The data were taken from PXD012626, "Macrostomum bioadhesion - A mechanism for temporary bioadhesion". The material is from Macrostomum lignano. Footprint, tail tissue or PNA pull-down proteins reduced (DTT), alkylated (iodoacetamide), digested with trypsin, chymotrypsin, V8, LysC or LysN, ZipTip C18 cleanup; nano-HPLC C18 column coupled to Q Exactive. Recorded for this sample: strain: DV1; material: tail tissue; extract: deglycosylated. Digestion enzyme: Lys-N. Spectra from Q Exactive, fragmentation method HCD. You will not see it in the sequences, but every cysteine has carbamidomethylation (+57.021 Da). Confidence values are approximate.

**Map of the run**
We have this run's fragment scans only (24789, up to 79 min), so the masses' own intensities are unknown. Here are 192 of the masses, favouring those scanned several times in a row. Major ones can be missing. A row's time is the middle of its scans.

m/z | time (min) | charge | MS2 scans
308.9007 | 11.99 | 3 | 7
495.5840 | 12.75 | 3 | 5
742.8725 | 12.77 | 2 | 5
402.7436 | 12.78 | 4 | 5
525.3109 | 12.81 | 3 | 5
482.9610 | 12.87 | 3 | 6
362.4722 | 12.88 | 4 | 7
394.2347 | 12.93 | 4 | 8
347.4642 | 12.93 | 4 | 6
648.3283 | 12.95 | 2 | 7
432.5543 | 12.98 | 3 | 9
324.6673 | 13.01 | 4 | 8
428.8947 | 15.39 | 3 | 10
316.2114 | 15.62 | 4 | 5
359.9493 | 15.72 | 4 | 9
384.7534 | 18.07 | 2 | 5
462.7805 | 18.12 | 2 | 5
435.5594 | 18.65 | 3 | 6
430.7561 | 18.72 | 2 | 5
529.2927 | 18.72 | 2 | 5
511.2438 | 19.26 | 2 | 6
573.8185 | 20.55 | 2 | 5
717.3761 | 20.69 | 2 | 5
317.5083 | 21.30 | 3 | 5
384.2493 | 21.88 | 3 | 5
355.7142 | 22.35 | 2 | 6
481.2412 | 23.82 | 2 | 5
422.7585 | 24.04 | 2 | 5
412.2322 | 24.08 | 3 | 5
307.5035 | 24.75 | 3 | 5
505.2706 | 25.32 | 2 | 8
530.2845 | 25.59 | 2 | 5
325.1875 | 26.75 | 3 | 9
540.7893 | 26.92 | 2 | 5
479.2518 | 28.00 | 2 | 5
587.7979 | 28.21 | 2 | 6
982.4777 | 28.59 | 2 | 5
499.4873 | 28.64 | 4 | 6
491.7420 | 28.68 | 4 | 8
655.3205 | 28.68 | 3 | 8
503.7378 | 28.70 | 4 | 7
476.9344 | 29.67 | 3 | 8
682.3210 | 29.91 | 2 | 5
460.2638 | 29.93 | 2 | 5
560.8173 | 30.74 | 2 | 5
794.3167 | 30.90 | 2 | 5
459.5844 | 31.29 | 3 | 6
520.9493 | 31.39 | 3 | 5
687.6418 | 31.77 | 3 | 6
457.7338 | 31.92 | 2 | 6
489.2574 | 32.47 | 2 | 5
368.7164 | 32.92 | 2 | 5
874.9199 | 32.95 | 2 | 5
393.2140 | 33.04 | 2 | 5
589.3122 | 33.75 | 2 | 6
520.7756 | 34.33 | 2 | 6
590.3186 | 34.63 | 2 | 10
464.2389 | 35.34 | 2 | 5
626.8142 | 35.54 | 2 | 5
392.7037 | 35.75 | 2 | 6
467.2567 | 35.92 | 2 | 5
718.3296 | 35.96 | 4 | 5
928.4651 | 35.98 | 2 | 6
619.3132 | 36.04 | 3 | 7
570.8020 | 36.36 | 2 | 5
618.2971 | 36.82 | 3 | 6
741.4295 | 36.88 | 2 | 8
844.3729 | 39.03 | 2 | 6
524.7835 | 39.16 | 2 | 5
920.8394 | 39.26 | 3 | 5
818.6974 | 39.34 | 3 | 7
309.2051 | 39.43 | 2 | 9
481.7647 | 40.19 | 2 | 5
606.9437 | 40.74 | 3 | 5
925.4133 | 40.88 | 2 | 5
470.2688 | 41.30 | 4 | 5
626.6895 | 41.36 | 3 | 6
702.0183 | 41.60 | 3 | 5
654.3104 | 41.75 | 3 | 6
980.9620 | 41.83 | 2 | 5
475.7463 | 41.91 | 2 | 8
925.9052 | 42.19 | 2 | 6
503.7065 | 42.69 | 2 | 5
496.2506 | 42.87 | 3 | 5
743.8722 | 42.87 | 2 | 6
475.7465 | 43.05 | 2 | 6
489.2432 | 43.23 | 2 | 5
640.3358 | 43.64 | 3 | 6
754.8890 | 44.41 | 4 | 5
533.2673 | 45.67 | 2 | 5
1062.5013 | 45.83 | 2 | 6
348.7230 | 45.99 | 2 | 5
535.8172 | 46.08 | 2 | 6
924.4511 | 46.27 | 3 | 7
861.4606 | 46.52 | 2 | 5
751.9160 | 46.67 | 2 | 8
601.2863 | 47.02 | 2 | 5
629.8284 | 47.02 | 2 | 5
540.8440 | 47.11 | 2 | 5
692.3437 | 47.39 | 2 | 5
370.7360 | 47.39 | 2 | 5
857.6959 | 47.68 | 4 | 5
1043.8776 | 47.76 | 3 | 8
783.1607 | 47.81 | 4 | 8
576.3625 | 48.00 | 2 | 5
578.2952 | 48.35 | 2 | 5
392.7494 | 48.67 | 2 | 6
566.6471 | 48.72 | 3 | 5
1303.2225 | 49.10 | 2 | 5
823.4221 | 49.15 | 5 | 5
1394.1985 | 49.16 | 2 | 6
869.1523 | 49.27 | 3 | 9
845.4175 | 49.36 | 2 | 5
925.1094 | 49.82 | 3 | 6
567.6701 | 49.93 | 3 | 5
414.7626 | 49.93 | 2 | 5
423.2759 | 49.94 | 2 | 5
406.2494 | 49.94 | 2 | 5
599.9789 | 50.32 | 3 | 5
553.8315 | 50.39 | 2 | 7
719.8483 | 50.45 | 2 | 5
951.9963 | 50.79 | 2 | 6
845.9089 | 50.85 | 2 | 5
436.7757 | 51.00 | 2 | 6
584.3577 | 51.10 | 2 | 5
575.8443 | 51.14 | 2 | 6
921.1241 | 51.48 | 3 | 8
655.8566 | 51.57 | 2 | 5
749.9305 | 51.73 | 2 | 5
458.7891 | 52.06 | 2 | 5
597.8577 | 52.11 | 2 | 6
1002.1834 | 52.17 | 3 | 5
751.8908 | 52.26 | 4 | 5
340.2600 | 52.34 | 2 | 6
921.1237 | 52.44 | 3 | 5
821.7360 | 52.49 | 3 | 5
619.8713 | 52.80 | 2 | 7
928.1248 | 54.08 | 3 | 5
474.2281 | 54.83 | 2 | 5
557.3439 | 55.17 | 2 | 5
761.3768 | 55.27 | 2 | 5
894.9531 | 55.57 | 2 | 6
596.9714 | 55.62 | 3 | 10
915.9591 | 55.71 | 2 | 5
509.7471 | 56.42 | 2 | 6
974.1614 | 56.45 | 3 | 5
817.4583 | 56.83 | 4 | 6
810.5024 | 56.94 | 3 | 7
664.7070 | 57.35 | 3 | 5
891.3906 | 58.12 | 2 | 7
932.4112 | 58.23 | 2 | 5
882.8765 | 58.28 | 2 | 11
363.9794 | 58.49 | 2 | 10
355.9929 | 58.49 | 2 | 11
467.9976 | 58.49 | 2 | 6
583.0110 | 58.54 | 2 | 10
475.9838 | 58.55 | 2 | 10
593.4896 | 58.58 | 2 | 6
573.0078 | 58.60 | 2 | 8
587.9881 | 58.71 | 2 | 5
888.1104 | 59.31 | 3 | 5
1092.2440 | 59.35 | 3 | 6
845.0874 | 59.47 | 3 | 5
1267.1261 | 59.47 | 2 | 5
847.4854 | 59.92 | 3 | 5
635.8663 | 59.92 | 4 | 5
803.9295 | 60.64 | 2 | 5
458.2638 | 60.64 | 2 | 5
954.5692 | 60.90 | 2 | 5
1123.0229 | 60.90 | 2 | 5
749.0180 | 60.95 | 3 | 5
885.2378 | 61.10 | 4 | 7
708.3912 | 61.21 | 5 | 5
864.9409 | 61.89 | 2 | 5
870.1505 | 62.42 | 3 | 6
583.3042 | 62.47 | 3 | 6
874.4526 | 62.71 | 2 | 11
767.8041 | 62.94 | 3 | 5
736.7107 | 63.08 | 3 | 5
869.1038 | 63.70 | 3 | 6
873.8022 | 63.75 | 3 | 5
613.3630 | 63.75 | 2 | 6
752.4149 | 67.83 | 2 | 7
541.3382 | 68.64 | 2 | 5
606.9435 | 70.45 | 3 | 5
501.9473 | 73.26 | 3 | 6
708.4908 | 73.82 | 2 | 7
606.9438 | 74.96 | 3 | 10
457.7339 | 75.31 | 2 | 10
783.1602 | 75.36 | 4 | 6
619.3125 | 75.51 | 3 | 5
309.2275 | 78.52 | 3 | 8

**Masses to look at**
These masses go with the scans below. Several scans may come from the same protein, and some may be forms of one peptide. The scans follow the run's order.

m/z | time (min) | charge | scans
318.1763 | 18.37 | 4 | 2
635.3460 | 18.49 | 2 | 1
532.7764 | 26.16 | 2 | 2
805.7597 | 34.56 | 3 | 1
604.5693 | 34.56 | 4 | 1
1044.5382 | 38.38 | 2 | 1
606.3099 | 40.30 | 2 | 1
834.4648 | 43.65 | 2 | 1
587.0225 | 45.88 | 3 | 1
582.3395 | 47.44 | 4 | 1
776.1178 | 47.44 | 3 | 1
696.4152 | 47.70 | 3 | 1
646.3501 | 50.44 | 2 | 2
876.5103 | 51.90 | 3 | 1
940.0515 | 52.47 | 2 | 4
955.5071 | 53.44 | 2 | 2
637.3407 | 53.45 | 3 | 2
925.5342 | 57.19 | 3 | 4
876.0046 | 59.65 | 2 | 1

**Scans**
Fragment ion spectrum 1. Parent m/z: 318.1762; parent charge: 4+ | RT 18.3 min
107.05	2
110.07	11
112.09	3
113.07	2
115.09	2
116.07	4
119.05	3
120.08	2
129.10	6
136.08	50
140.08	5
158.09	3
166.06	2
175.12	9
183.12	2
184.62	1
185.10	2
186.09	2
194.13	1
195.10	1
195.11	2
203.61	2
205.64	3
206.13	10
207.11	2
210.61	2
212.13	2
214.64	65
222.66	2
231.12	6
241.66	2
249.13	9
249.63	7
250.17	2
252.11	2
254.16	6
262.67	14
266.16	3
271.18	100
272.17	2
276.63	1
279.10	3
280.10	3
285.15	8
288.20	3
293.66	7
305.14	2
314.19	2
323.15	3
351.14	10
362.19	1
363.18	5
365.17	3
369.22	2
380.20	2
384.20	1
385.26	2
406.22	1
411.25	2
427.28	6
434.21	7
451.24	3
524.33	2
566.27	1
Peaks accounted for:
  288.20 y2 +RL
  222.66 y3++ +R
  271.18 y4++ +P
  266.16 b2 +KH
  380.20 b3 +N
  451.24 b4 +A
  365.17 b6++ +YD
  427.28 y3-NH3
  524.33 y4-NH3
  262.67 y4-NH3++
  249.13 b2-NH3
  362.19 b3-H2O
  363.18 b3-NH3
  434.21 b4-NH3
  158.09 int. NA-CO
  186.09 int. NA
  252.11 int. HN
  254.16 int. PR
  279.10 int. YD
  323.15 int. HNA
  110.07 immonium H
  112.09 immonium R-NH3
  136.08 immonium Y
Best match: KHNAYDPRRL - 99%

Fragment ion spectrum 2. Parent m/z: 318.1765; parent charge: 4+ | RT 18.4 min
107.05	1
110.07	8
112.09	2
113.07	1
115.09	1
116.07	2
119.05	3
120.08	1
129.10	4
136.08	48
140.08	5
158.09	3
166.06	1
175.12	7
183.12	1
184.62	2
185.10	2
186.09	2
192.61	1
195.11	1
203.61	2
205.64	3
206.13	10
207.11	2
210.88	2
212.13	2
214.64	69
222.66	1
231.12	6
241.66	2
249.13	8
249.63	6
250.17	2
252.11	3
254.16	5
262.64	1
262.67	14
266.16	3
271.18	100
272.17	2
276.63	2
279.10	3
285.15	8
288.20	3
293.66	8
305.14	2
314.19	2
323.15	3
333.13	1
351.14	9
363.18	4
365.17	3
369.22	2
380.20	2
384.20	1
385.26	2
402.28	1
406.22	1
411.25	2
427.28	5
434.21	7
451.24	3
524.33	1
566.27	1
Same precursor as scan 1 and at about the same time. Shared peaks include scan 1's b2, b3, b4, b6++, y2, y3++ and y4++.
Peaks accounted for:
  288.20 y2 +RL
  222.66 y3++ +R
  271.18 y4++ +P
  266.16 b2 +KH
  380.20 b3 +N
  451.24 b4 +A
  365.17 b6++ +YD
  427.28 y3-NH3
  524.33 y4-NH3
  262.67 y4-NH3++
  249.13 b2-NH3
  363.18 b3-NH3
  434.21 b4-NH3
  158.09 int. NA-CO
  186.09 int. NA
  252.11 int. HN
  254.16 int. PR
  279.10 int. YD
  323.15 int. HNA
  110.07 immonium H
  112.09 immonium R-NH3
  136.08 immonium Y
Best match: KHNAYDPRRL - 99%

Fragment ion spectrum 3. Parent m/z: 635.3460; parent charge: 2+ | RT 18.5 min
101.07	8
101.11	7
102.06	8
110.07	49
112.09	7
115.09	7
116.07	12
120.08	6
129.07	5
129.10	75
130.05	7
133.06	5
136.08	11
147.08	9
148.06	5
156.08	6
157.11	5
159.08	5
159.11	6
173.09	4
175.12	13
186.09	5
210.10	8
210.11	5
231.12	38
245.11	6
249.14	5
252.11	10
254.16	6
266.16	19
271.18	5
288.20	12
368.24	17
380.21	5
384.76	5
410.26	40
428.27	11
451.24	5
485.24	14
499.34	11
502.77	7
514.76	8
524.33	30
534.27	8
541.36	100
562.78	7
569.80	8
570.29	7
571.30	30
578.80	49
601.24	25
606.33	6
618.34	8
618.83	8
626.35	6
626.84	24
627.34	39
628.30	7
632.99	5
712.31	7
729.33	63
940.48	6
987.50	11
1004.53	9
The same neutral mass as scan 2, at another charge and at about the same time. The peaks in common include scan 2's b2, b3, b4 and y2.
Peaks accounted for:
  288.20 y2 +RL
  541.36 y4 +PR
  1004.53 y8
  502.77 y8++
  571.30 y9++ +H
  266.16 b2 +KH
  380.21 b3 +N
  451.24 b4 +A
  729.33 b6 +YD
  569.80 b9++ +PRR
  524.33 y4-NH3
  987.50 y8-NH3
  249.14 b2-NH3
  712.31 b6-NH3
  101.11 a1
  626.84 precursor-NH3++
  186.09 int. NA
  252.11 int. HN
  254.16 int. PR
  410.26 int. PRR
  110.07 immonium H
  112.09 immonium R-NH3
  136.08 immonium Y
Best match: KHNAYDPRRL - 99%

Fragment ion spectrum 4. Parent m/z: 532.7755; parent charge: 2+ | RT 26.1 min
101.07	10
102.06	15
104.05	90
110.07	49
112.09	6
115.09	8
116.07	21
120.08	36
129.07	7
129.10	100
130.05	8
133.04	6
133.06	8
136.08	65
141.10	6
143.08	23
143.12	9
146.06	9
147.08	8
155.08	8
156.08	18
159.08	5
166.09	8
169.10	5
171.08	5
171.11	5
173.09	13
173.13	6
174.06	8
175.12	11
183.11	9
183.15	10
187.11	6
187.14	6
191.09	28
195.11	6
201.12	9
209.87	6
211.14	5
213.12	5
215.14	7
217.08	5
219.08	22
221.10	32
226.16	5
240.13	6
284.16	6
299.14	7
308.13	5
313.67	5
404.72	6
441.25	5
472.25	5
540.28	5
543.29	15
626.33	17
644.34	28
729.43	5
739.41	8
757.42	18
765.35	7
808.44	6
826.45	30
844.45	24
Peaks accounted for:
  221.10 y2 +MA
  308.13 y3 +S
  472.25 b6
  543.29 b7 +A
  644.34 b8 +T
  757.42 b9 +L
  844.45 b10 +S
  183.11 b2-NH3
  240.13 b3-NH3
  626.33 b8-H2O
  313.67 b8-H2O++
  739.41 b9-H2O
  826.45 b10-H2O
  729.43 a9
  104.05 immonium M
Best match: KAGAGSATLSMA - 90%

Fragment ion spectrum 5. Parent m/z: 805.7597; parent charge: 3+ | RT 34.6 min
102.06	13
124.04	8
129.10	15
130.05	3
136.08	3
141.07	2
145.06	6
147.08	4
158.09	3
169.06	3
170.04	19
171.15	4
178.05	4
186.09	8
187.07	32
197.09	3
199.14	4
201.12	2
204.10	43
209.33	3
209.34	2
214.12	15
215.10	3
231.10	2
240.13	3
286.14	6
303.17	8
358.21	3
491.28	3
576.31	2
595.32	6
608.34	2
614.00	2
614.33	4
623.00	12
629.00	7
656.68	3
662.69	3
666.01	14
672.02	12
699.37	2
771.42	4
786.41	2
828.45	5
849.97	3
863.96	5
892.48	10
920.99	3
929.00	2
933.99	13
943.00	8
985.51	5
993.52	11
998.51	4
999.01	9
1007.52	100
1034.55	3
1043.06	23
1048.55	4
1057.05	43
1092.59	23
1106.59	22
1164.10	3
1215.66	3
Peaks accounted for:
  204.10 y2 +NA
  303.17 y3 +V
  771.42 b13++
  828.45 b14++ +N
  863.96 b15++ +A
  892.48 b16++ +G
  943.00 b17++ +T
  1007.52 b18++ +E
  1057.05 b19++ +V
  1106.59 b20++ +V
  186.09 y2-H2O
  187.07 y2-NH3
  286.14 y3-NH3
  933.99 b17-H2O++
  998.51 b18-H2O++
  999.01 b18-NH3++
  1048.55 b19-NH3++
  171.15 int. VV-CO
  199.14 int. VV
  214.12 int. VN
  231.10 int. ET
  102.06 immonium E
Best match: KAQDRETLTTRIQNAGTEVVNA - 90%

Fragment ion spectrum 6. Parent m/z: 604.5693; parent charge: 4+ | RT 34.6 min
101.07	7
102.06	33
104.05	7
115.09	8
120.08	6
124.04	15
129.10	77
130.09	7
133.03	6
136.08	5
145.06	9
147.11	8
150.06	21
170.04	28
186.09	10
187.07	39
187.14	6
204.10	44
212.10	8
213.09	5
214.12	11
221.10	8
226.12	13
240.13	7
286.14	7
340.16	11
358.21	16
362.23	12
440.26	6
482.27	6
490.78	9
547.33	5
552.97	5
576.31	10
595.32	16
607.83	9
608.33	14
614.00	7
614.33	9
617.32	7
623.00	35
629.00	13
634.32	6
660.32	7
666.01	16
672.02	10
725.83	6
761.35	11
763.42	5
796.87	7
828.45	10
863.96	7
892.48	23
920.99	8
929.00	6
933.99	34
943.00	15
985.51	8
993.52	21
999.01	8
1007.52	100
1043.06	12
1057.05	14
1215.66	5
The same neutral mass as scan 5, in a different charge state and at about the same time. Shared peaks include scan 5's b14++, b15++, b16++, b17++, b18++, b19++ and y2.
Peaks accounted for:
  204.10 y2 +NA
  828.45 b14++
  863.96 b15++ +A
  576.31 b15+++
  892.48 b16++ +G
  595.32 b16+++
  943.00 b17++ +T
  629.00 b17+++
  1007.52 b18++ +E
  672.02 b18+++
  1057.05 b19++ +V
  186.09 y2-H2O
  187.07 y2-NH3
  286.14 y3-NH3
  933.99 b17-H2O++
  999.01 b18-NH3++
  101.07 immonium Q
  102.06 immonium E
Best match: KAQDRETLTTRIQNAGTEVVNA - 90%

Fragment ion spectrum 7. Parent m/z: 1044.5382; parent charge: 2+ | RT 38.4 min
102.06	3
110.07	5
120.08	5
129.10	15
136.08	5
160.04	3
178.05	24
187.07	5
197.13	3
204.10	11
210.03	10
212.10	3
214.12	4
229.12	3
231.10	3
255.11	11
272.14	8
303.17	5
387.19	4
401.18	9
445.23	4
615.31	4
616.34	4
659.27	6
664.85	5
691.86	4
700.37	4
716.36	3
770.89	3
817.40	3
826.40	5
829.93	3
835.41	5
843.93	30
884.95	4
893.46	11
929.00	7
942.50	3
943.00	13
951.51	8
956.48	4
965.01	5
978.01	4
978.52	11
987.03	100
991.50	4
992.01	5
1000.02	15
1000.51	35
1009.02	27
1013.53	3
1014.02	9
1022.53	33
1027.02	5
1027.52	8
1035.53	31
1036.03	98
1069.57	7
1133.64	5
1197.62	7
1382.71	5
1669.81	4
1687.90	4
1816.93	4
Compared with scan 6, the neutral mass is about 327.19 Da lighter. Recurring here: that scan's y2. Moved by the same mass, divided by the ion's charge: scan 6's b14++ to 664.85 (b11++ here), b15++ to 700.37 (b12++ here), b18++ to 843.93 (b15++ here), b19++ to 893.46 (b16++ here).
Peaks accounted for:
  204.10 y2 +NA
  303.17 y3 +V
  1687.90 y16
  1816.93 y17 +E
  987.03 y18++ +R
  272.14 b2 +DR
  401.18 b3 +E
  615.31 b5 +TL
  716.36 b6 +T
  817.40 b7 +T
  664.85 b11++
  700.37 b12++ +A
  843.93 b15++ +GTE
  893.46 b16++ +V
  943.00 b17++ +V
  1000.02 b18++ +N
  187.07 y2-NH3
  978.01 y18-H2O++
  978.52 y18-NH3++
  255.11 b2-NH3
  956.48 b8-NH3
  1069.57 b9-NH3
  1197.62 b10-NH3
  1382.71 b12-NH3
  691.86 b12-NH3++
  770.89 b14-NH3++
  1669.81 b15-NH3
  835.41 b15-NH3++
  884.95 b16-NH3++
  991.50 b18-NH3++
  1035.53 precursor-H2O++
  1036.03 precursor-NH3++
  214.12 int. VN
  229.12 int. EV
  231.10 int. ET
  387.19 int. GTEV
  445.23 int. ETLT
  102.06 immonium E
  992.01 b18-NH3++ 13C
  1000.51 b18++ 13C
Best match: DRETLTTRIQNAGTEVVNA - 99%

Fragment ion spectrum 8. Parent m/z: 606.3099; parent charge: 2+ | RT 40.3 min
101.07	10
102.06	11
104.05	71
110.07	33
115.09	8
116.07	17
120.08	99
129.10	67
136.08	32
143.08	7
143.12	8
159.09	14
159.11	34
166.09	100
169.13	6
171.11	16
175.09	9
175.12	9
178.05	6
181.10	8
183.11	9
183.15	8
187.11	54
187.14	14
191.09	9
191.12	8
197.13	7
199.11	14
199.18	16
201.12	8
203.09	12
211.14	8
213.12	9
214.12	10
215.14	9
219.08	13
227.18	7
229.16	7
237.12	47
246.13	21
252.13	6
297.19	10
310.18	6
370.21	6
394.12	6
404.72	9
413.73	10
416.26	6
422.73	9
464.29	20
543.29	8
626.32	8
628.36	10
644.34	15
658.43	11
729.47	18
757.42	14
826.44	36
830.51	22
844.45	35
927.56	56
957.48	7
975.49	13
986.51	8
Compared with scan 4, this peptide measures about 147.07 Da heavier. Shared peaks include that scan's b7, b8, b9 and b10.
Peaks accounted for:
  166.09 y1 +F
  237.12 y2 +A
  543.29 b7
  644.34 b8 +T
  757.42 b9 +L
  844.45 b10 +S
  422.73 b10++
  975.49 b11 +M
  183.11 b2-NH3
  370.21 b9-H2O++
  826.44 b10-H2O
  413.73 b10-H2O++
  957.48 b11-H2O
  175.09 int. MA-CO
  187.14 int. TL-CO
  191.09 int. SM-CO
  197.13 int. TL-H2O
  201.12 int. LS
  203.09 int. MA
  215.14 int. TL
  219.08 int. SM
  104.05 immonium M
  120.08 immonium F
Best match: KAGAGSATLSMAF - 99%

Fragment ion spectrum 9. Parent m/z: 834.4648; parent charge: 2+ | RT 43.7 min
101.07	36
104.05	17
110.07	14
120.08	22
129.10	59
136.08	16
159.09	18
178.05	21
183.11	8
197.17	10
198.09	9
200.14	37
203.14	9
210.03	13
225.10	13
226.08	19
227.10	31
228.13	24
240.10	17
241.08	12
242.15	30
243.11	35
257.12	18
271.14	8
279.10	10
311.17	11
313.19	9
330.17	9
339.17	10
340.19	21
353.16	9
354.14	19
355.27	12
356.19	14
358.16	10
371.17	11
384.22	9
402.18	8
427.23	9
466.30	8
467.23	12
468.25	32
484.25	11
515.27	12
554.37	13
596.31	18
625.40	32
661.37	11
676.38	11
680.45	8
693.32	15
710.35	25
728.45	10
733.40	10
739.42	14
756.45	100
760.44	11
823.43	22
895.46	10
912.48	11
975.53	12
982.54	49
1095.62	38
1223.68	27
Peaks accounted for:
  203.14 y2 +IA
  912.48 y8
  355.27 b3 +KLL
  554.37 b5 +QA
  625.40 b6 +A
  756.45 b7 +M
  982.54 b9 +PE
  1095.62 b10 +L
  1223.68 b11 +Q
  676.38 b12++ +Q
  733.40 b13++ +N
  427.23 y4-H2O
  895.46 y8-NH3
  466.30 b4-NH3
  739.42 b7-NH3
  728.45 a7
  271.14 int. QAA
  313.19 int. LQA
  340.19 int. PEL
  356.19 int. QNI
  371.17 int. QQN
  384.22 int. LQAA
  402.18 int. QAAM
  468.25 int. PELQ
  484.25 int. LQQN
  596.31 int. PELQQ
  710.35 int. PELQQN
  101.07 immonium Q
  104.05 immonium M
Best match: KLLQAAMPELQQNIA - 99%

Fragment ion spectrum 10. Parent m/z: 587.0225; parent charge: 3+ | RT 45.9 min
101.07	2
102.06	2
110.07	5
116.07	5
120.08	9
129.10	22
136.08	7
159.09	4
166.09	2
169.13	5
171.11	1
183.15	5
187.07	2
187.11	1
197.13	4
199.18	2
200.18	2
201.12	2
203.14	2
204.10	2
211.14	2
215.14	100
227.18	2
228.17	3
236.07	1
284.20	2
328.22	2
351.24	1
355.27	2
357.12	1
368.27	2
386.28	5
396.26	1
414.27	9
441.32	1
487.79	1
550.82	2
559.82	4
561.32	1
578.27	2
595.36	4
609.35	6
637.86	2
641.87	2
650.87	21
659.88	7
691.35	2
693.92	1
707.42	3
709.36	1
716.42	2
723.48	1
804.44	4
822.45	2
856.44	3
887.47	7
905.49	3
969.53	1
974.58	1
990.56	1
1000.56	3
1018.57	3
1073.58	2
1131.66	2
Peaks accounted for:
  215.14 y2 +PV
  328.22 y3 +I
  228.17 b2 +KV
  414.27 b4 +SV
  723.48 b7 +PVI
  974.58 b10 +GGH
  487.79 b10++
  559.82 b12++ +SG
  609.35 b13++ +V
  659.88 b14++ +T
  716.42 b15++ +I
  197.13 y2-H2O
  1018.57 y11-H2O
  1131.66 y12-H2O
  211.14 b2-NH3
  396.26 b4-H2O
  550.82 b12-H2O++
  650.87 b14-H2O++
  707.42 b15-H2O++
  200.18 a2
  386.28 a4
  171.11 int. IG
  187.11 int. VS
  199.18 int. II-CO
  201.12 int. VT
  227.18 int. II
  561.32 int. PVIGGH
  110.07 immonium H
Best match: KVSVPVIGGHSGVTIIPV - 99%

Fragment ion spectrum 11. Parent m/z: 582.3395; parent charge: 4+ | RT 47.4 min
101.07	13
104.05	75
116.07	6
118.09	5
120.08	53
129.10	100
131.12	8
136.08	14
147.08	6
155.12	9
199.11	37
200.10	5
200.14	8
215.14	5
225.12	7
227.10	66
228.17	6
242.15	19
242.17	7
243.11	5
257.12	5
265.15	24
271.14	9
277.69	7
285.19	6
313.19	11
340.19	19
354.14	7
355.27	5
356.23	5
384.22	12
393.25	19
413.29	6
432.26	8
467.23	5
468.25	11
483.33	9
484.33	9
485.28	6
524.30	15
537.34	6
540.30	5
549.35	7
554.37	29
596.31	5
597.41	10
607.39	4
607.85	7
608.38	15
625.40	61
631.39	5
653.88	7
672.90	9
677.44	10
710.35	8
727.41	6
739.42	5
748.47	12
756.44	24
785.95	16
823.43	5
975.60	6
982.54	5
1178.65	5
Against scan 9, this peptide measures about 658.41 Da heavier. The peaks in common include scan 9's b3, b5, b6, b7 and b9.
Peaks accounted for:
  118.09 y1 +V
  265.15 y2 +F
  393.25 y3 +K
  549.35 y5 +GV
  677.44 y6 +K
  748.47 y7 +A
  975.60 y9 +NI
  672.90 y12++ +LQQ
  785.95 y14++ +PE
  524.30 y14+++
  355.27 b3 +KLL
  483.33 b4 +Q
  242.17 b4++
  554.37 b5 +A
  277.69 b5++
  625.40 b6 +A
  756.44 b7 +M
  982.54 b9 +PE
  607.85 y11-NH3++
  537.34 b5-NH3
  607.39 b6-H2O
  608.38 b6-NH3
  739.42 b7-NH3
  597.41 a6
  199.11 int. PE-CO
  200.10 int. QA
  200.14 int. AK
  227.10 int. PE
  228.17 int. VK
  242.15 int. LQ
  243.11 int. QN
  257.12 int. QQ
  271.14 int. QAA
  285.19 int. KGV
  313.19 int. LQA
  340.19 int. PEL
  356.23 int. AKGV
  384.22 int. LQAA
  413.29 int. KGVK
  432.26 int. GVKF
  468.25 int. PELQ
  596.31 int. PELQQ
  710.35 int. PELQQN
  101.07 immonium Q
  104.05 immonium M
  120.08 immonium F
Best match: KLLQAAMPELQQNIAKGVKFV - 99%

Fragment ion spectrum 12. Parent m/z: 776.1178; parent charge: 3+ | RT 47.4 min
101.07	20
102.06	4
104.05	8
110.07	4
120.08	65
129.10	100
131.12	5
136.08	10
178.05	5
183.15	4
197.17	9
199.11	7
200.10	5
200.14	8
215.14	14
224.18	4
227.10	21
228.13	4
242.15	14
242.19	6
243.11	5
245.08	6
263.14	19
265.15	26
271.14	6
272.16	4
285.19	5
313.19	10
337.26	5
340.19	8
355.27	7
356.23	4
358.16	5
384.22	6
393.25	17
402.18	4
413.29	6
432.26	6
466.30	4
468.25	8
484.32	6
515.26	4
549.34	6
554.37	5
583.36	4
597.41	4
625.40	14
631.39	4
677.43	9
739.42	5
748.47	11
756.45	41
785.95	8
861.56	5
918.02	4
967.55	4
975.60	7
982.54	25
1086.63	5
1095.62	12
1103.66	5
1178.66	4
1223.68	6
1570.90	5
The same neutral mass as scan 11, in a different charge state and at about the same time. Shared peaks include scan 11's b9, y2, y3, y5, y6, y7, y9 and y14++.
Peaks accounted for:
  265.15 y2 +FV
  393.25 y3 +K
  549.34 y5 +GV
  677.43 y6 +K
  748.47 y7 +A
  861.56 y8 +I
  975.60 y9 +N
  1103.66 y10 +Q
  1570.90 y14
  785.95 y14++
  242.19 b2 +KL
  355.27 b3 +L
  554.37 b5 +QA
  625.40 b6 +A
  756.45 b7 +M
  982.54 b9 +PE
  1095.62 b10 +L
  1223.68 b11 +Q
  918.02 b17++
  967.55 b18++ +V
  1086.63 y10-NH3
  224.18 b2-H2O
  337.26 b3-H2O
  466.30 b4-NH3
  739.42 b7-NH3
  597.41 a6
  199.11 int. PE-CO
  200.10 int. QA
  200.14 int. AK
  227.10 int. PE
  228.13 int. NI
  242.15 int. LQ
  243.11 int. QN
  271.14 int. QAA
  285.19 int. KGV
  313.19 int. LQA
  340.19 int. PEL
  356.23 int. AKGV
  384.22 int. LQAA
  402.18 int. QAAM
  413.29 int. KGVK
  432.26 int. GVKF
  468.25 int. PELQ
  101.07 immonium Q
  102.06 immonium E
  104.05 immonium M
  120.08 immonium F
Best match: KLLQAAMPELQQNIAKGVKFV - 99%

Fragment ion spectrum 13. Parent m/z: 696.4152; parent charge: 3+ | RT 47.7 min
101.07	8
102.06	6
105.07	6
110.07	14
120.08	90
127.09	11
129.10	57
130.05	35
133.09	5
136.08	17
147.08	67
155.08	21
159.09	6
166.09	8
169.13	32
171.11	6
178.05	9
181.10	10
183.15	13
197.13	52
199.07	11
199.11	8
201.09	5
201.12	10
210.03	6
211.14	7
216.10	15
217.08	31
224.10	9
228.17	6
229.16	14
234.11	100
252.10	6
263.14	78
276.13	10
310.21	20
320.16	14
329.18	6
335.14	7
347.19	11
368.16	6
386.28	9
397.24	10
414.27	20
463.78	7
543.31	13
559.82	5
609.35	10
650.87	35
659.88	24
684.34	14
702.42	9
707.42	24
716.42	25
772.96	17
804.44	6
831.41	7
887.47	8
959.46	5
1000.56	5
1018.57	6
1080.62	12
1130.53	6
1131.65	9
Relative to scan 10, this peptide measures about 328.18 Da heavier. The peaks in common include scan 10's b2, b4, b12++, b13++, b14++ and b15++. Moved by the same mass: that scan's y2 to 543.31 (y5 here).
Peaks accounted for:
  147.08 y1 +Q
  234.11 y2 +S
  347.19 y3 +I
  543.31 y5 +PV
  228.17 b2 +KV
  414.27 b4 +SV
  559.82 b12++
  609.35 b13++ +V
  659.88 b14++ +T
  716.42 b15++ +I
  772.96 b16++ +I
  130.05 y1-NH3
  216.10 y2-H2O
  217.08 y2-NH3
  329.18 y3-H2O
  211.14 b2-NH3
  397.24 b4-NH3
  650.87 b14-H2O++
  707.42 b15-H2O++
  386.28 a4
  169.13 int. VP-CO
  171.11 int. IG
  197.13 int. VP
  201.12 int. VT
  310.21 int. PVI
  101.07 immonium Q
  110.07 immonium H
Best match: KVSVPVIGGHSGVTIIPVISQ - 99%

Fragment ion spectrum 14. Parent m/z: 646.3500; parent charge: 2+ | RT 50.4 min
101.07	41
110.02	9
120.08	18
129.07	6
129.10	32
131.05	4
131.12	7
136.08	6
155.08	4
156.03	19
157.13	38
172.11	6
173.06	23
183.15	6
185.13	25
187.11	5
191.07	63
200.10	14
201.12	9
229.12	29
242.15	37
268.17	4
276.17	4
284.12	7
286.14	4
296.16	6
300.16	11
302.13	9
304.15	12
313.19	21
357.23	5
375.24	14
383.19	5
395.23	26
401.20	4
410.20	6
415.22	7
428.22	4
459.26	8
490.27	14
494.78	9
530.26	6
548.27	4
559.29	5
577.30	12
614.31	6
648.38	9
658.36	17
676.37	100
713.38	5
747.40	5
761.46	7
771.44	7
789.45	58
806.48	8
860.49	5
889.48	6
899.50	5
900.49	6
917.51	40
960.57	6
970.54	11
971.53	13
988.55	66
Peaks accounted for:
  191.07 y2 +DG
  304.15 y3 +I
  276.17 b2 +KF
  375.24 b3 +V
  490.27 b4 +D
  577.30 b5 +S
  676.37 b6 +V
  789.45 b7 +L
  395.23 b7++
  917.51 b8 +Q
  459.26 b8++
  988.55 b9 +A
  494.78 b9++
  173.06 y2-H2O
  286.14 y3-H2O
  357.23 b3-H2O
  559.29 b5-H2O
  658.36 b6-H2O
  771.44 b7-H2O
  899.50 b8-H2O
  900.49 b8-NH3
  970.54 b9-H2O
  971.53 b9-NH3
  648.38 a6
  761.46 a7
  157.13 int. AI-CO
  172.11 int. QA-CO
  185.13 int. AI
  187.11 int. SV
  200.10 int. QA
  201.12 int. ID-CO
  229.12 int. ID
  242.15 int. LQ
  284.12 int. VDS-H2O
  300.16 int. AID
  302.13 int. VDS
  313.19 int. LQA
  401.20 int. VDSV
  415.22 int. DSVL
  428.22 int. QAID
  101.07 immonium Q
  120.08 immonium F
Best match: KFVDSVLQAIDG - 99%

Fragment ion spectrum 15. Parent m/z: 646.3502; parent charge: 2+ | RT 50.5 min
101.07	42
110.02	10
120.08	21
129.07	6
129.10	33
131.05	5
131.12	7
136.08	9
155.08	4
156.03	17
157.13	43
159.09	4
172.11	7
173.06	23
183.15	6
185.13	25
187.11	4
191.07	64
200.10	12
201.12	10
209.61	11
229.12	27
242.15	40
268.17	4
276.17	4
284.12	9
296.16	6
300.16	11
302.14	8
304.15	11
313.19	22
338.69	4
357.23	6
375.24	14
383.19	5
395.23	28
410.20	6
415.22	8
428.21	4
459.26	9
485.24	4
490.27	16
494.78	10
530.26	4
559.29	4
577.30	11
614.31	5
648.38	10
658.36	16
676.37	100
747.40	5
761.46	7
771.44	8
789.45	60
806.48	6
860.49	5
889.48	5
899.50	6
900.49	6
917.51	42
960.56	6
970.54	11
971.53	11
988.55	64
Same precursor as scan 14 and at about the same time. Recurring here: scan 14's b7, b7++, b8, b8++, b9, b9++, y2 and y3.
Peaks accounted for:
  191.07 y2 +DG
  304.15 y3 +I
  276.17 b2 +KF
  375.24 b3 +V
  490.27 b4 +D
  577.30 b5 +S
  676.37 b6 +V
  338.69 b6++
  789.45 b7 +L
  395.23 b7++
  917.51 b8 +Q
  459.26 b8++
  988.55 b9 +A
  494.78 b9++
  173.06 y2-H2O
  485.24 y5-H2O
  357.23 b3-H2O
  559.29 b5-H2O
  658.36 b6-H2O
  771.44 b7-H2O
  899.50 b8-H2O
  900.49 b8-NH3
  970.54 b9-H2O
  971.53 b9-NH3
  648.38 a6
  761.46 a7
  157.13 int. AI-CO
  172.11 int. QA-CO
  185.13 int. AI
  187.11 int. SV
  200.10 int. QA
  201.12 int. ID-CO
  229.12 int. ID
  242.15 int. LQ
  284.12 int. VDS-H2O
  300.16 int. AID
  302.14 int. VDS
  313.19 int. LQA
  415.22 int. DSVL
  428.21 int. QAID
  101.07 immonium Q
  120.08 immonium F
Best match: KFVDSVLQAIDG - 99%

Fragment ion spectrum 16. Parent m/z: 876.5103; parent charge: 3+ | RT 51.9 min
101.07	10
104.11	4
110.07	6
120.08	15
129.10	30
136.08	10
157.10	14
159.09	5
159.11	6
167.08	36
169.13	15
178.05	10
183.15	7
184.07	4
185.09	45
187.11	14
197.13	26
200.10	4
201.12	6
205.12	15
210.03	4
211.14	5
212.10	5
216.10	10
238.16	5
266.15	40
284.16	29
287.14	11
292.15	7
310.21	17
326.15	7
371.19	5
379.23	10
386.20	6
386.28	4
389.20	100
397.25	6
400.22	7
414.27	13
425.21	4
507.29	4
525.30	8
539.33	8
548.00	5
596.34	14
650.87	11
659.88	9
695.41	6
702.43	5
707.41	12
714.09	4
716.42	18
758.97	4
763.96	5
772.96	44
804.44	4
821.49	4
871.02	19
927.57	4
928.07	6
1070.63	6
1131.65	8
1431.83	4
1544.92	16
Relative to scan 13, this peptide measures about 540.29 Da heavier. The peaks in common include that scan's b4, b14++, b15++ and b16++.
Peaks accounted for:
  205.12 y2 +VS
  292.15 y3 +S
  389.20 y4 +P
  414.27 b4
  659.88 b14++
  1431.83 b15 +I
  716.42 b15++
  1544.92 b16 +I
  772.96 b16++
  821.49 b17++ +P
  871.02 b18++ +V
  927.57 b19++ +I
  1070.63 b22++ +SQA
  187.11 y2-H2O
  371.19 y4-H2O
  211.14 b2-NH3
  397.25 b4-NH3
  650.87 b14-H2O++
  707.41 b15-H2O++
  763.96 b16-H2O++
  386.28 a4
  129.10 int. GV-CO
  157.10 int. GV
  167.08 int. PS-H2O
  169.13 int. VP-CO
  185.09 int. PS
  197.13 int. VP
  200.10 int. QA
  201.12 int. VT
  216.10 int. SQ
  266.15 int. SVP-H2O
  284.16 int. SVP
  287.14 int. SQA
  310.21 int. PVI
  386.20 int. SQAV
  400.22 int. ISQA
  525.30 int. PVISQ
  596.34 int. PVISQA
  101.07 immonium Q
  110.07 immonium H
  928.07 b19++ 13C
Best match: KVSVPVIGGHSGVTIIPVISQAVPSVS - 90%

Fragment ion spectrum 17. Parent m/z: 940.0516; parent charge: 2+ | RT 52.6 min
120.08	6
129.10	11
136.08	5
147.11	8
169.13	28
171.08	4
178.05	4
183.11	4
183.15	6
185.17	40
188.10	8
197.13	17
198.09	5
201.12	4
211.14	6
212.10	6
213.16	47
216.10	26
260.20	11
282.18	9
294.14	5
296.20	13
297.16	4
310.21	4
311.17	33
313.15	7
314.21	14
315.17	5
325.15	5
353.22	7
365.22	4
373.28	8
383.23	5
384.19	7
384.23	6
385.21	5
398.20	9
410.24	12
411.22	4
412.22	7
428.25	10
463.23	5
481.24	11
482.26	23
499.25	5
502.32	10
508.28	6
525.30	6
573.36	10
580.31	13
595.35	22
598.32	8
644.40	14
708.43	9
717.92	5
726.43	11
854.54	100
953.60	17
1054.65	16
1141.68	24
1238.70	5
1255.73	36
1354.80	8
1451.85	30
Peaks accounted for:
  147.11 y1 +K
  260.20 y2 +L
  373.28 y3 +I
  502.32 y4 +E
  573.36 y5 +A
  644.40 y6 +A
  854.54 y8 +PI
  953.60 y9 +V
  1054.65 y10 +T
  1141.68 y11 +S
  1255.73 y12 +N
  1354.80 y13 +V
  1451.85 y14 +P
  726.43 y14++
  213.16 b2 +IV
  314.21 b3 +T
  428.25 b4 +N
  525.30 b5 +P
  129.10 y1-H2O
  1238.70 y12-NH3
  717.92 y14-NH3++
  296.20 b3-H2O
  410.24 b4-H2O
  411.22 b4-NH3
  508.28 b5-NH3
  185.17 a2
  169.13 int. PV-CO
  183.11 int. VT-H2O
  183.15 int. PI-CO
  188.10 int. TN-CO
  197.13 int. PV
  198.09 int. TN-H2O
  201.12 int. VT
  211.14 int. PI
  212.10 int. NP
  216.10 int. TN
  282.18 int. PIA
  297.16 int. VTN-H2O
  310.21 int. VPI
  311.17 int. NPV
  313.15 int. TNP
  315.17 int. VTN
  353.22 int. PIAA
  385.21 int. STVP
  398.20 int. PVNS
  412.22 int. VTNP
  482.26 int. PIAAE
  499.25 int. PVNST
  595.35 int. PIAAEI
  598.32 int. PVNSTV
Best match: IVTNPVNSTVPIAAEILK - 99%

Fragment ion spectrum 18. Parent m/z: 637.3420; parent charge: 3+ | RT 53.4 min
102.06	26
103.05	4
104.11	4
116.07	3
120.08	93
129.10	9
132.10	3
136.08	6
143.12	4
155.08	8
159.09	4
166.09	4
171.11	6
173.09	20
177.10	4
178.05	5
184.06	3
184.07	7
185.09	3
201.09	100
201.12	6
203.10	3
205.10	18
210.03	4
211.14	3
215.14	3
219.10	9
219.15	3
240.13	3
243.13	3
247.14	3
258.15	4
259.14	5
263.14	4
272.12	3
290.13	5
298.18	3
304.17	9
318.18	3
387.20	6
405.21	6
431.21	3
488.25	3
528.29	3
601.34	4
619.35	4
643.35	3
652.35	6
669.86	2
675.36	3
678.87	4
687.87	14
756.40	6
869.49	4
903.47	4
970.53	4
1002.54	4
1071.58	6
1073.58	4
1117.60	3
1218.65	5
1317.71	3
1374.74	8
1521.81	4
Peaks accounted for:
  219.10 y2 +EA
  290.13 y3 +A
  205.10 b2 +FG
  304.17 b3 +V
  405.21 b4 +T
  619.35 b6 +TL
  652.35 b12++
  1374.74 b13 +A
  687.87 b13++
  1521.81 b14 +F
  201.09 y2-H2O
  272.12 y3-H2O
  387.20 b4-H2O
  488.25 b5-H2O
  601.34 b6-H2O
  643.35 b12-H2O++
  678.87 b13-H2O++
  177.10 a2
  143.12 int. VA-CO
  171.11 int. VA
  185.09 int. TT-H2O
  201.12 int. VT
  203.10 int. TT
  215.14 int. TL
  219.15 int. FV-CO
  240.13 int. GVT-H2O
  247.14 int. FV
  258.15 int. GVT
  318.18 int. AFV
  431.21 int. TTLD
  102.06 immonium E
  120.08 immonium F
Best match: FGVTTLDIVRSNAFVAEA - 99%

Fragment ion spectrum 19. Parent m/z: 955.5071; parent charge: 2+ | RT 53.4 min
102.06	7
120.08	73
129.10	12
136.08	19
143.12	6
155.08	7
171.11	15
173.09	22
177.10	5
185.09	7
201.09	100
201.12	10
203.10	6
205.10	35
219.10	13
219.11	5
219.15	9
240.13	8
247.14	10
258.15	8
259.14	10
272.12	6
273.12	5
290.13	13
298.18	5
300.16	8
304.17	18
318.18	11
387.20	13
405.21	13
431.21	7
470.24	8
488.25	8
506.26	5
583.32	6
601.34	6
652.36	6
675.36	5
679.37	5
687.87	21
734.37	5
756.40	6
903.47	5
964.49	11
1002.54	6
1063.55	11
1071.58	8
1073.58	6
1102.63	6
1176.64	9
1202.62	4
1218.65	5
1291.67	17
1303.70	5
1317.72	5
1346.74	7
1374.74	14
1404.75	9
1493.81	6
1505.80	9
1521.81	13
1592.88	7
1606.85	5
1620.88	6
Same neutral mass as scan 18, in a different charge state and at about the same time. The peaks in common include scan 18's b3, b4, b12++, b13, b13++, b14, y2 and y3.
Peaks accounted for:
  219.10 y2 +EA
  290.13 y3 +A
  964.49 y9
  1063.55 y10 +V
  1176.64 y11 +I
  1291.67 y12 +D
  1404.75 y13 +L
  1505.80 y14 +T
  1606.85 y15 +T
  205.10 b2 +FG
  304.17 b3 +V
  405.21 b4 +T
  506.26 b5 +T
  734.37 b7 +LD
  1102.63 b10 +IVR
  1303.70 b12 +SN
  652.36 b12++
  1374.74 b13 +A
  687.87 b13++
  1521.81 b14 +F
  1620.88 b15 +V
  201.09 y2-H2O
  272.12 y3-H2O
  387.20 b4-H2O
  488.25 b5-H2O
  601.34 b6-H2O
  679.37 b13-NH3++
  177.10 a2
  1346.74 a13
  1493.81 a14
  1592.88 a15
  143.12 int. VA-CO
  171.11 int. VA
  185.09 int. TT-H2O
  201.12 int. VT
  203.10 int. TT
  219.11 int. AF
  219.15 int. FV-CO
  240.13 int. GVT-H2O
  247.14 int. FV
  258.15 int. GVT
  273.12 int. SNA
  300.16 int. VAE
  318.18 int. AFV
  431.21 int. TTLD
  102.06 immonium E
  120.08 immonium F
Best match: FGVTTLDIVRSNAFVAEA - 99%

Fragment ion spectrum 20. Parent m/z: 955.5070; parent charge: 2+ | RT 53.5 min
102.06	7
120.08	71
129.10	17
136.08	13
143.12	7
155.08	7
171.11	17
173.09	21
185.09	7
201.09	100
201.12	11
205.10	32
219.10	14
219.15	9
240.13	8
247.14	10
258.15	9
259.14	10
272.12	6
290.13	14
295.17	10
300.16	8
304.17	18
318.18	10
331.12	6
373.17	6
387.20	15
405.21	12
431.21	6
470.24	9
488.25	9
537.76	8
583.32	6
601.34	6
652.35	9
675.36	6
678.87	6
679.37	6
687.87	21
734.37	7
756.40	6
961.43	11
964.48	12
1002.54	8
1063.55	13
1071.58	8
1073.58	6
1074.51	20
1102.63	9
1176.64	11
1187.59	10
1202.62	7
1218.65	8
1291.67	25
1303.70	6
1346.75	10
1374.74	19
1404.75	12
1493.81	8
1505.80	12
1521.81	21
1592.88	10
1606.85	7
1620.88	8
Same precursor as scan 19 and at about the same time. Shared peaks include that scan's y3, y9, y10, y11, y12, y13, y14 and y15.
Peaks accounted for:
  219.10 y2 +EA
  290.13 y3 +A
  964.48 y9
  1063.55 y10 +V
  1176.64 y11 +I
  1291.67 y12 +D
  1404.75 y13 +L
  1505.80 y14 +T
  1606.85 y15 +T
  205.10 b2 +FG
  304.17 b3 +V
  405.21 b4 +T
  734.37 b7 +TLD
  1102.63 b10 +IVR
  1303.70 b12 +SN
  652.35 b12++
  1374.74 b13 +A
  687.87 b13++
  1521.81 b14 +F
  1620.88 b15 +V
  201.09 y2-H2O
  272.12 y3-H2O
  387.20 b4-H2O
  488.25 b5-H2O
  601.34 b6-H2O
  678.87 b13-H2O++
  679.37 b13-NH3++
  1346.75 a13
  1493.81 a14
  1592.88 a15
  143.12 int. VA-CO
  171.11 int. VA
  201.12 int. VT
  219.15 int. FV-CO
  240.13 int. GVT-H2O
  247.14 int. FV
  258.15 int. GVT
  300.16 int. VAE
  318.18 int. AFV
  431.21 int. TTLD
  102.06 immonium E
  120.08 immonium F
Best match: FGVTTLDIVRSNAFVAEA - 99%

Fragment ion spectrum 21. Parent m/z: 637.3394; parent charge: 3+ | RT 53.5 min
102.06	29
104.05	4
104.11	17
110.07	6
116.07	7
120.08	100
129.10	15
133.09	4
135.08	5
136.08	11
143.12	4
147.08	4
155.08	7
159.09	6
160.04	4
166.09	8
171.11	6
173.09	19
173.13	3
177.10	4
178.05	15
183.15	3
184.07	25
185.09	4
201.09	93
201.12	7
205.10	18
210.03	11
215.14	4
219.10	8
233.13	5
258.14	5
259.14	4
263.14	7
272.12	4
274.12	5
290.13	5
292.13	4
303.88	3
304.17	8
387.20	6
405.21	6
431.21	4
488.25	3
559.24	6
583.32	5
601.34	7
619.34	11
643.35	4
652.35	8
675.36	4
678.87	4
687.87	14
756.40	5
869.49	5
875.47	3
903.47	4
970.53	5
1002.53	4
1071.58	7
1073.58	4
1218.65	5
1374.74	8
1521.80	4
The same neutral mass as scan 20, in a different charge state and at about the same time. The peaks in common include scan 20's b3, b4, b12++, b13, b13++, b14, y2 and y3.
Peaks accounted for:
  219.10 y2 +EA
  290.13 y3 +A
  205.10 b2 +FG
  304.17 b3 +V
  405.21 b4 +T
  619.34 b6 +TL
  652.35 b12++
  1374.74 b13 +A
  687.87 b13++
  1521.80 b14 +F
  201.09 y2-H2O
  272.12 y3-H2O
  387.20 b4-H2O
  488.25 b5-H2O
  601.34 b6-H2O
  643.35 b12-H2O++
  678.87 b13-H2O++
  177.10 a2
  143.12 int. VA-CO
  171.11 int. VA
  173.13 int. VT-CO
  201.12 int. VT
  215.14 int. TL
  258.14 int. GVT
  431.21 int. TTLD
  102.06 immonium E
  120.08 immonium F
Best match: FGVTTLDIVRSNAFVAEA - 99%

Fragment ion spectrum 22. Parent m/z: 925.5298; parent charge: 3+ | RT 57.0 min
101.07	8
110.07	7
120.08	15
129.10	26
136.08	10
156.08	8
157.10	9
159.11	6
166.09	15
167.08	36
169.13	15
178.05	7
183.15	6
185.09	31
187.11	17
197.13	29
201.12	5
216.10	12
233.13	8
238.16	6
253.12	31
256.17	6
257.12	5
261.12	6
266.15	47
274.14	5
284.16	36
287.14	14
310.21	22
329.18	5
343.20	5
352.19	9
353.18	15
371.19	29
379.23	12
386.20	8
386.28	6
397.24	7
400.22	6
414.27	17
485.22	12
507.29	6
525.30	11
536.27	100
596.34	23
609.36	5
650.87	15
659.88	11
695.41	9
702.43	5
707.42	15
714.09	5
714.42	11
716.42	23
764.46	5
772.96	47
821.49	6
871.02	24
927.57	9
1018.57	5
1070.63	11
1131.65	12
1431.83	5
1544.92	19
Against scan 16, the neutral mass is about 147.06 Da heavier. Recurring here: that scan's b15, b15++, b16, b16++, b17++, b18++, b19++ and b22++. Shifted by that mass: that scan's y2 to 352.19 (y3 here), y4 to 536.27 (y5 here).
Peaks accounted for:
  166.09 y1 +F
  253.12 y2 +S
  352.19 y3 +V
  536.27 y5 +PS
  414.27 b4
  256.17 b5++ +P
  609.36 b13++
  659.88 b14++ +T
  1431.83 b15 +I
  716.42 b15++
  1544.92 b16 +I
  772.96 b16++
  821.49 b17++ +P
  871.02 b18++ +V
  927.57 b19++ +I
  1070.63 b22++ +SQA
  397.24 b4-NH3
  650.87 b14-H2O++
  707.42 b15-H2O++
  386.28 a4
  129.10 int. GV-CO
  157.10 int. GV
  159.11 int. VS-CO
  167.08 int. PS-H2O
  169.13 int. VP-CO
  185.09 int. PS
  187.11 int. VS
  197.13 int. VP
  201.12 int. VT
  216.10 int. SQ
  266.15 int. SVP-H2O
  274.14 int. SVS
  284.16 int. SVP
  287.14 int. SQA
  310.21 int. PVI
  329.18 int. ISQ
  371.19 int. PSVS
  386.20 int. SQAV
  400.22 int. ISQA
  525.30 int. PVISQ
  596.34 int. PVISQA
  101.07 immonium Q
  110.07 immonium H
  120.08 immonium F
Best match: KVSVPVIGGHSGVTIIPVISQAVPSVSF - 90%

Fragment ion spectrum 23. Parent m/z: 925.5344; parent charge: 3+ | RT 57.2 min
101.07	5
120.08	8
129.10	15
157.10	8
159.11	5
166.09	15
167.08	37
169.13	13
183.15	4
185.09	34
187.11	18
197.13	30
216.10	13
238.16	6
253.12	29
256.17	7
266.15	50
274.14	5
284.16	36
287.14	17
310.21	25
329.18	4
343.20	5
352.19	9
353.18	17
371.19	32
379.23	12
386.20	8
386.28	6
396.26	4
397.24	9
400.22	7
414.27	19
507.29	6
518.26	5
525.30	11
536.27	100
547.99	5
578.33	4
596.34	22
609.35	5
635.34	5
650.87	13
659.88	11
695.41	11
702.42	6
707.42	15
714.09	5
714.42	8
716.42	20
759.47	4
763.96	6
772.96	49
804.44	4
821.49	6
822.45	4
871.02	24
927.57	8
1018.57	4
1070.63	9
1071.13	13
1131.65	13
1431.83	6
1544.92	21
Same precursor as scan 22 and at about the same time. The peaks in common include that scan's b17++, b18++, b19++, b22++, y1, y2, y3 and y5.
Peaks accounted for:
  166.09 y1 +F
  253.12 y2 +S
  352.19 y3 +V
  536.27 y5 +PS
  635.34 y6 +V
  414.27 b4
  256.17 b5++ +P
  609.35 b13++
  659.88 b14++ +T
  1431.83 b15 +I
  716.42 b15++
  1544.92 b16 +I
  772.96 b16++
  821.49 b17++ +P
  871.02 b18++ +V
  927.57 b19++ +I
  1070.63 b22++ +SQA
  518.26 y5-H2O
  396.26 b4-H2O
  397.24 b4-NH3
  650.87 b14-H2O++
  707.42 b15-H2O++
  763.96 b16-H2O++
  386.28 a4
  129.10 int. GV-CO
  157.10 int. GV
  159.11 int. VS-CO
  167.08 int. PS-H2O
  169.13 int. VP-CO
  185.09 int. PS
  187.11 int. VS
  197.13 int. VP
  216.10 int. SQ
  266.15 int. SVP-H2O
  274.14 int. SVS
  284.16 int. SVP
  287.14 int. SQA
  310.21 int. PVI
  329.18 int. ISQ
  371.19 int. PSVS
  386.20 int. SQAV
  400.22 int. ISQA
  525.30 int. PVISQ
  596.34 int. PVISQA
  101.07 immonium Q
  120.08 immonium F
  1071.13 b22++ 13C
Best match: KVSVPVIGGHSGVTIIPVISQAVPSVSF - 99%

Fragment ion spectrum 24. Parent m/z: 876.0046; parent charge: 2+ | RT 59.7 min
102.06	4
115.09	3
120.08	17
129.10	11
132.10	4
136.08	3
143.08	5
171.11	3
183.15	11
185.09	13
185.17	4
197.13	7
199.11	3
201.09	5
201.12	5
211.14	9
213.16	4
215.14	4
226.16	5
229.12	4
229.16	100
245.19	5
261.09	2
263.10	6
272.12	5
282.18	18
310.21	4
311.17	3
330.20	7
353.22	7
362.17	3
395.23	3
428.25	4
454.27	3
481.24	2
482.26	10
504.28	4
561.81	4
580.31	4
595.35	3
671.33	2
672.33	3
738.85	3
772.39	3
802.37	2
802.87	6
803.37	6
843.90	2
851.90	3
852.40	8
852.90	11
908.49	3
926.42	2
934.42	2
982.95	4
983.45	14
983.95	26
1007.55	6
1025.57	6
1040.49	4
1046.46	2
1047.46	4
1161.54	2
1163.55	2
Relative to scan 17, the neutral mass is about 128.09 Da lighter. The peaks in common include scan 17's b2 and b4. Shifted by that mass: that scan's y2 to 132.10 (y1 here), y3 to 245.19 (y2 here).
Peaks accounted for:
  132.10 y1 +L
  245.19 y2 +I
  213.16 b2 +IV
  428.25 b4 +TN
  1025.57 b10
  908.49 b9-H2O
  1007.55 b10-H2O
  185.17 a2
  102.06 immonium E
Best match: IVTNPVNSTVPIAAEIL - 90%

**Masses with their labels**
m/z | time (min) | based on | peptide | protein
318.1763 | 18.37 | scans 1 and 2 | KHNAYDPRRL | Malate dehydrogenase (A0A267H613)
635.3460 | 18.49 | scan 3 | KHNAYDPRRL | Malate dehydrogenase (A0A267H613)
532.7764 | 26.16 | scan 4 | KAGAGSATLSMA | Malate dehydrogenase (A0A267H613)
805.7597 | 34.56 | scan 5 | KAQDRETLTTRIQNAGTEVVNA | Malate dehydrogenase (A0A267H613)
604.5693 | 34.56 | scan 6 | KAQDRETLTTRIQNAGTEVVNA | Malate dehydrogenase (A0A267H613)
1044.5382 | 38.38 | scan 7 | DRETLTTRIQNAGTEVVNA | Malate dehydrogenase (A0A267H613)
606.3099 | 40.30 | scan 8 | KAGAGSATLSMAF | Malate dehydrogenase (A0A267H613)
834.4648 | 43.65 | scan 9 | KLLQAAMPELQQNIA | Malate dehydrogenase (A0A267H613)
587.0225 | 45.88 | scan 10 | KVSVPVIGGHSGVTIIPV | Malate dehydrogenase (A0A267H613)
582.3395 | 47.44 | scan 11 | KLLQAAMPELQQNIAKGVKFV | Malate dehydrogenase (A0A267H613)
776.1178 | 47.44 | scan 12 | KLLQAAMPELQQNIAKGVKFV | Malate dehydrogenase (A0A267H613)
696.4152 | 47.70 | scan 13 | KVSVPVIGGHSGVTIIPVISQ | Malate dehydrogenase (A0A267H613)
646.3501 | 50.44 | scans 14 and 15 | KFVDSVLQAIDG | Malate dehydrogenase (A0A267H613)
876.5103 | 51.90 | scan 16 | KVSVPVIGGHSGVTIIPVISQAVPSVS | Malate dehydrogenase (A0A267H613)
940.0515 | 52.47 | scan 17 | IVTNPVNSTVPIAAEILK | Malate dehydrogenase (A0A267H613)
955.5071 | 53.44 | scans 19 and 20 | FGVTTLDIVRSNAFVAEA | Malate dehydrogenase (A0A267H613)
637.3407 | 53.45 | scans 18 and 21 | FGVTTLDIVRSNAFVAEA | Malate dehydrogenase (A0A267H613)
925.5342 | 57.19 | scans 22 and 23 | KVSVPVIGGHSGVTIIPVISQAVPSVSF | Malate dehydrogenase (A0A267H613)
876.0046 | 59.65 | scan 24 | IVTNPVNSTVPIAAEIL | Malate dehydrogenase (A0A267H613)

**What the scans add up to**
- Scans 1, 2, 3, 4, 5, 6, 7, 8, 9, 10, 11, 12, 13, 14, 15, 16, 17, 18, 19, 20, 21, 22, 23 and 24: 15 peptides of Malate dehydrogenase (BOX15_Mlig032304g3, A0A267H613). These scans cover residues 147-192, 199-261, 265-276 and 322-342 of its 346 residues.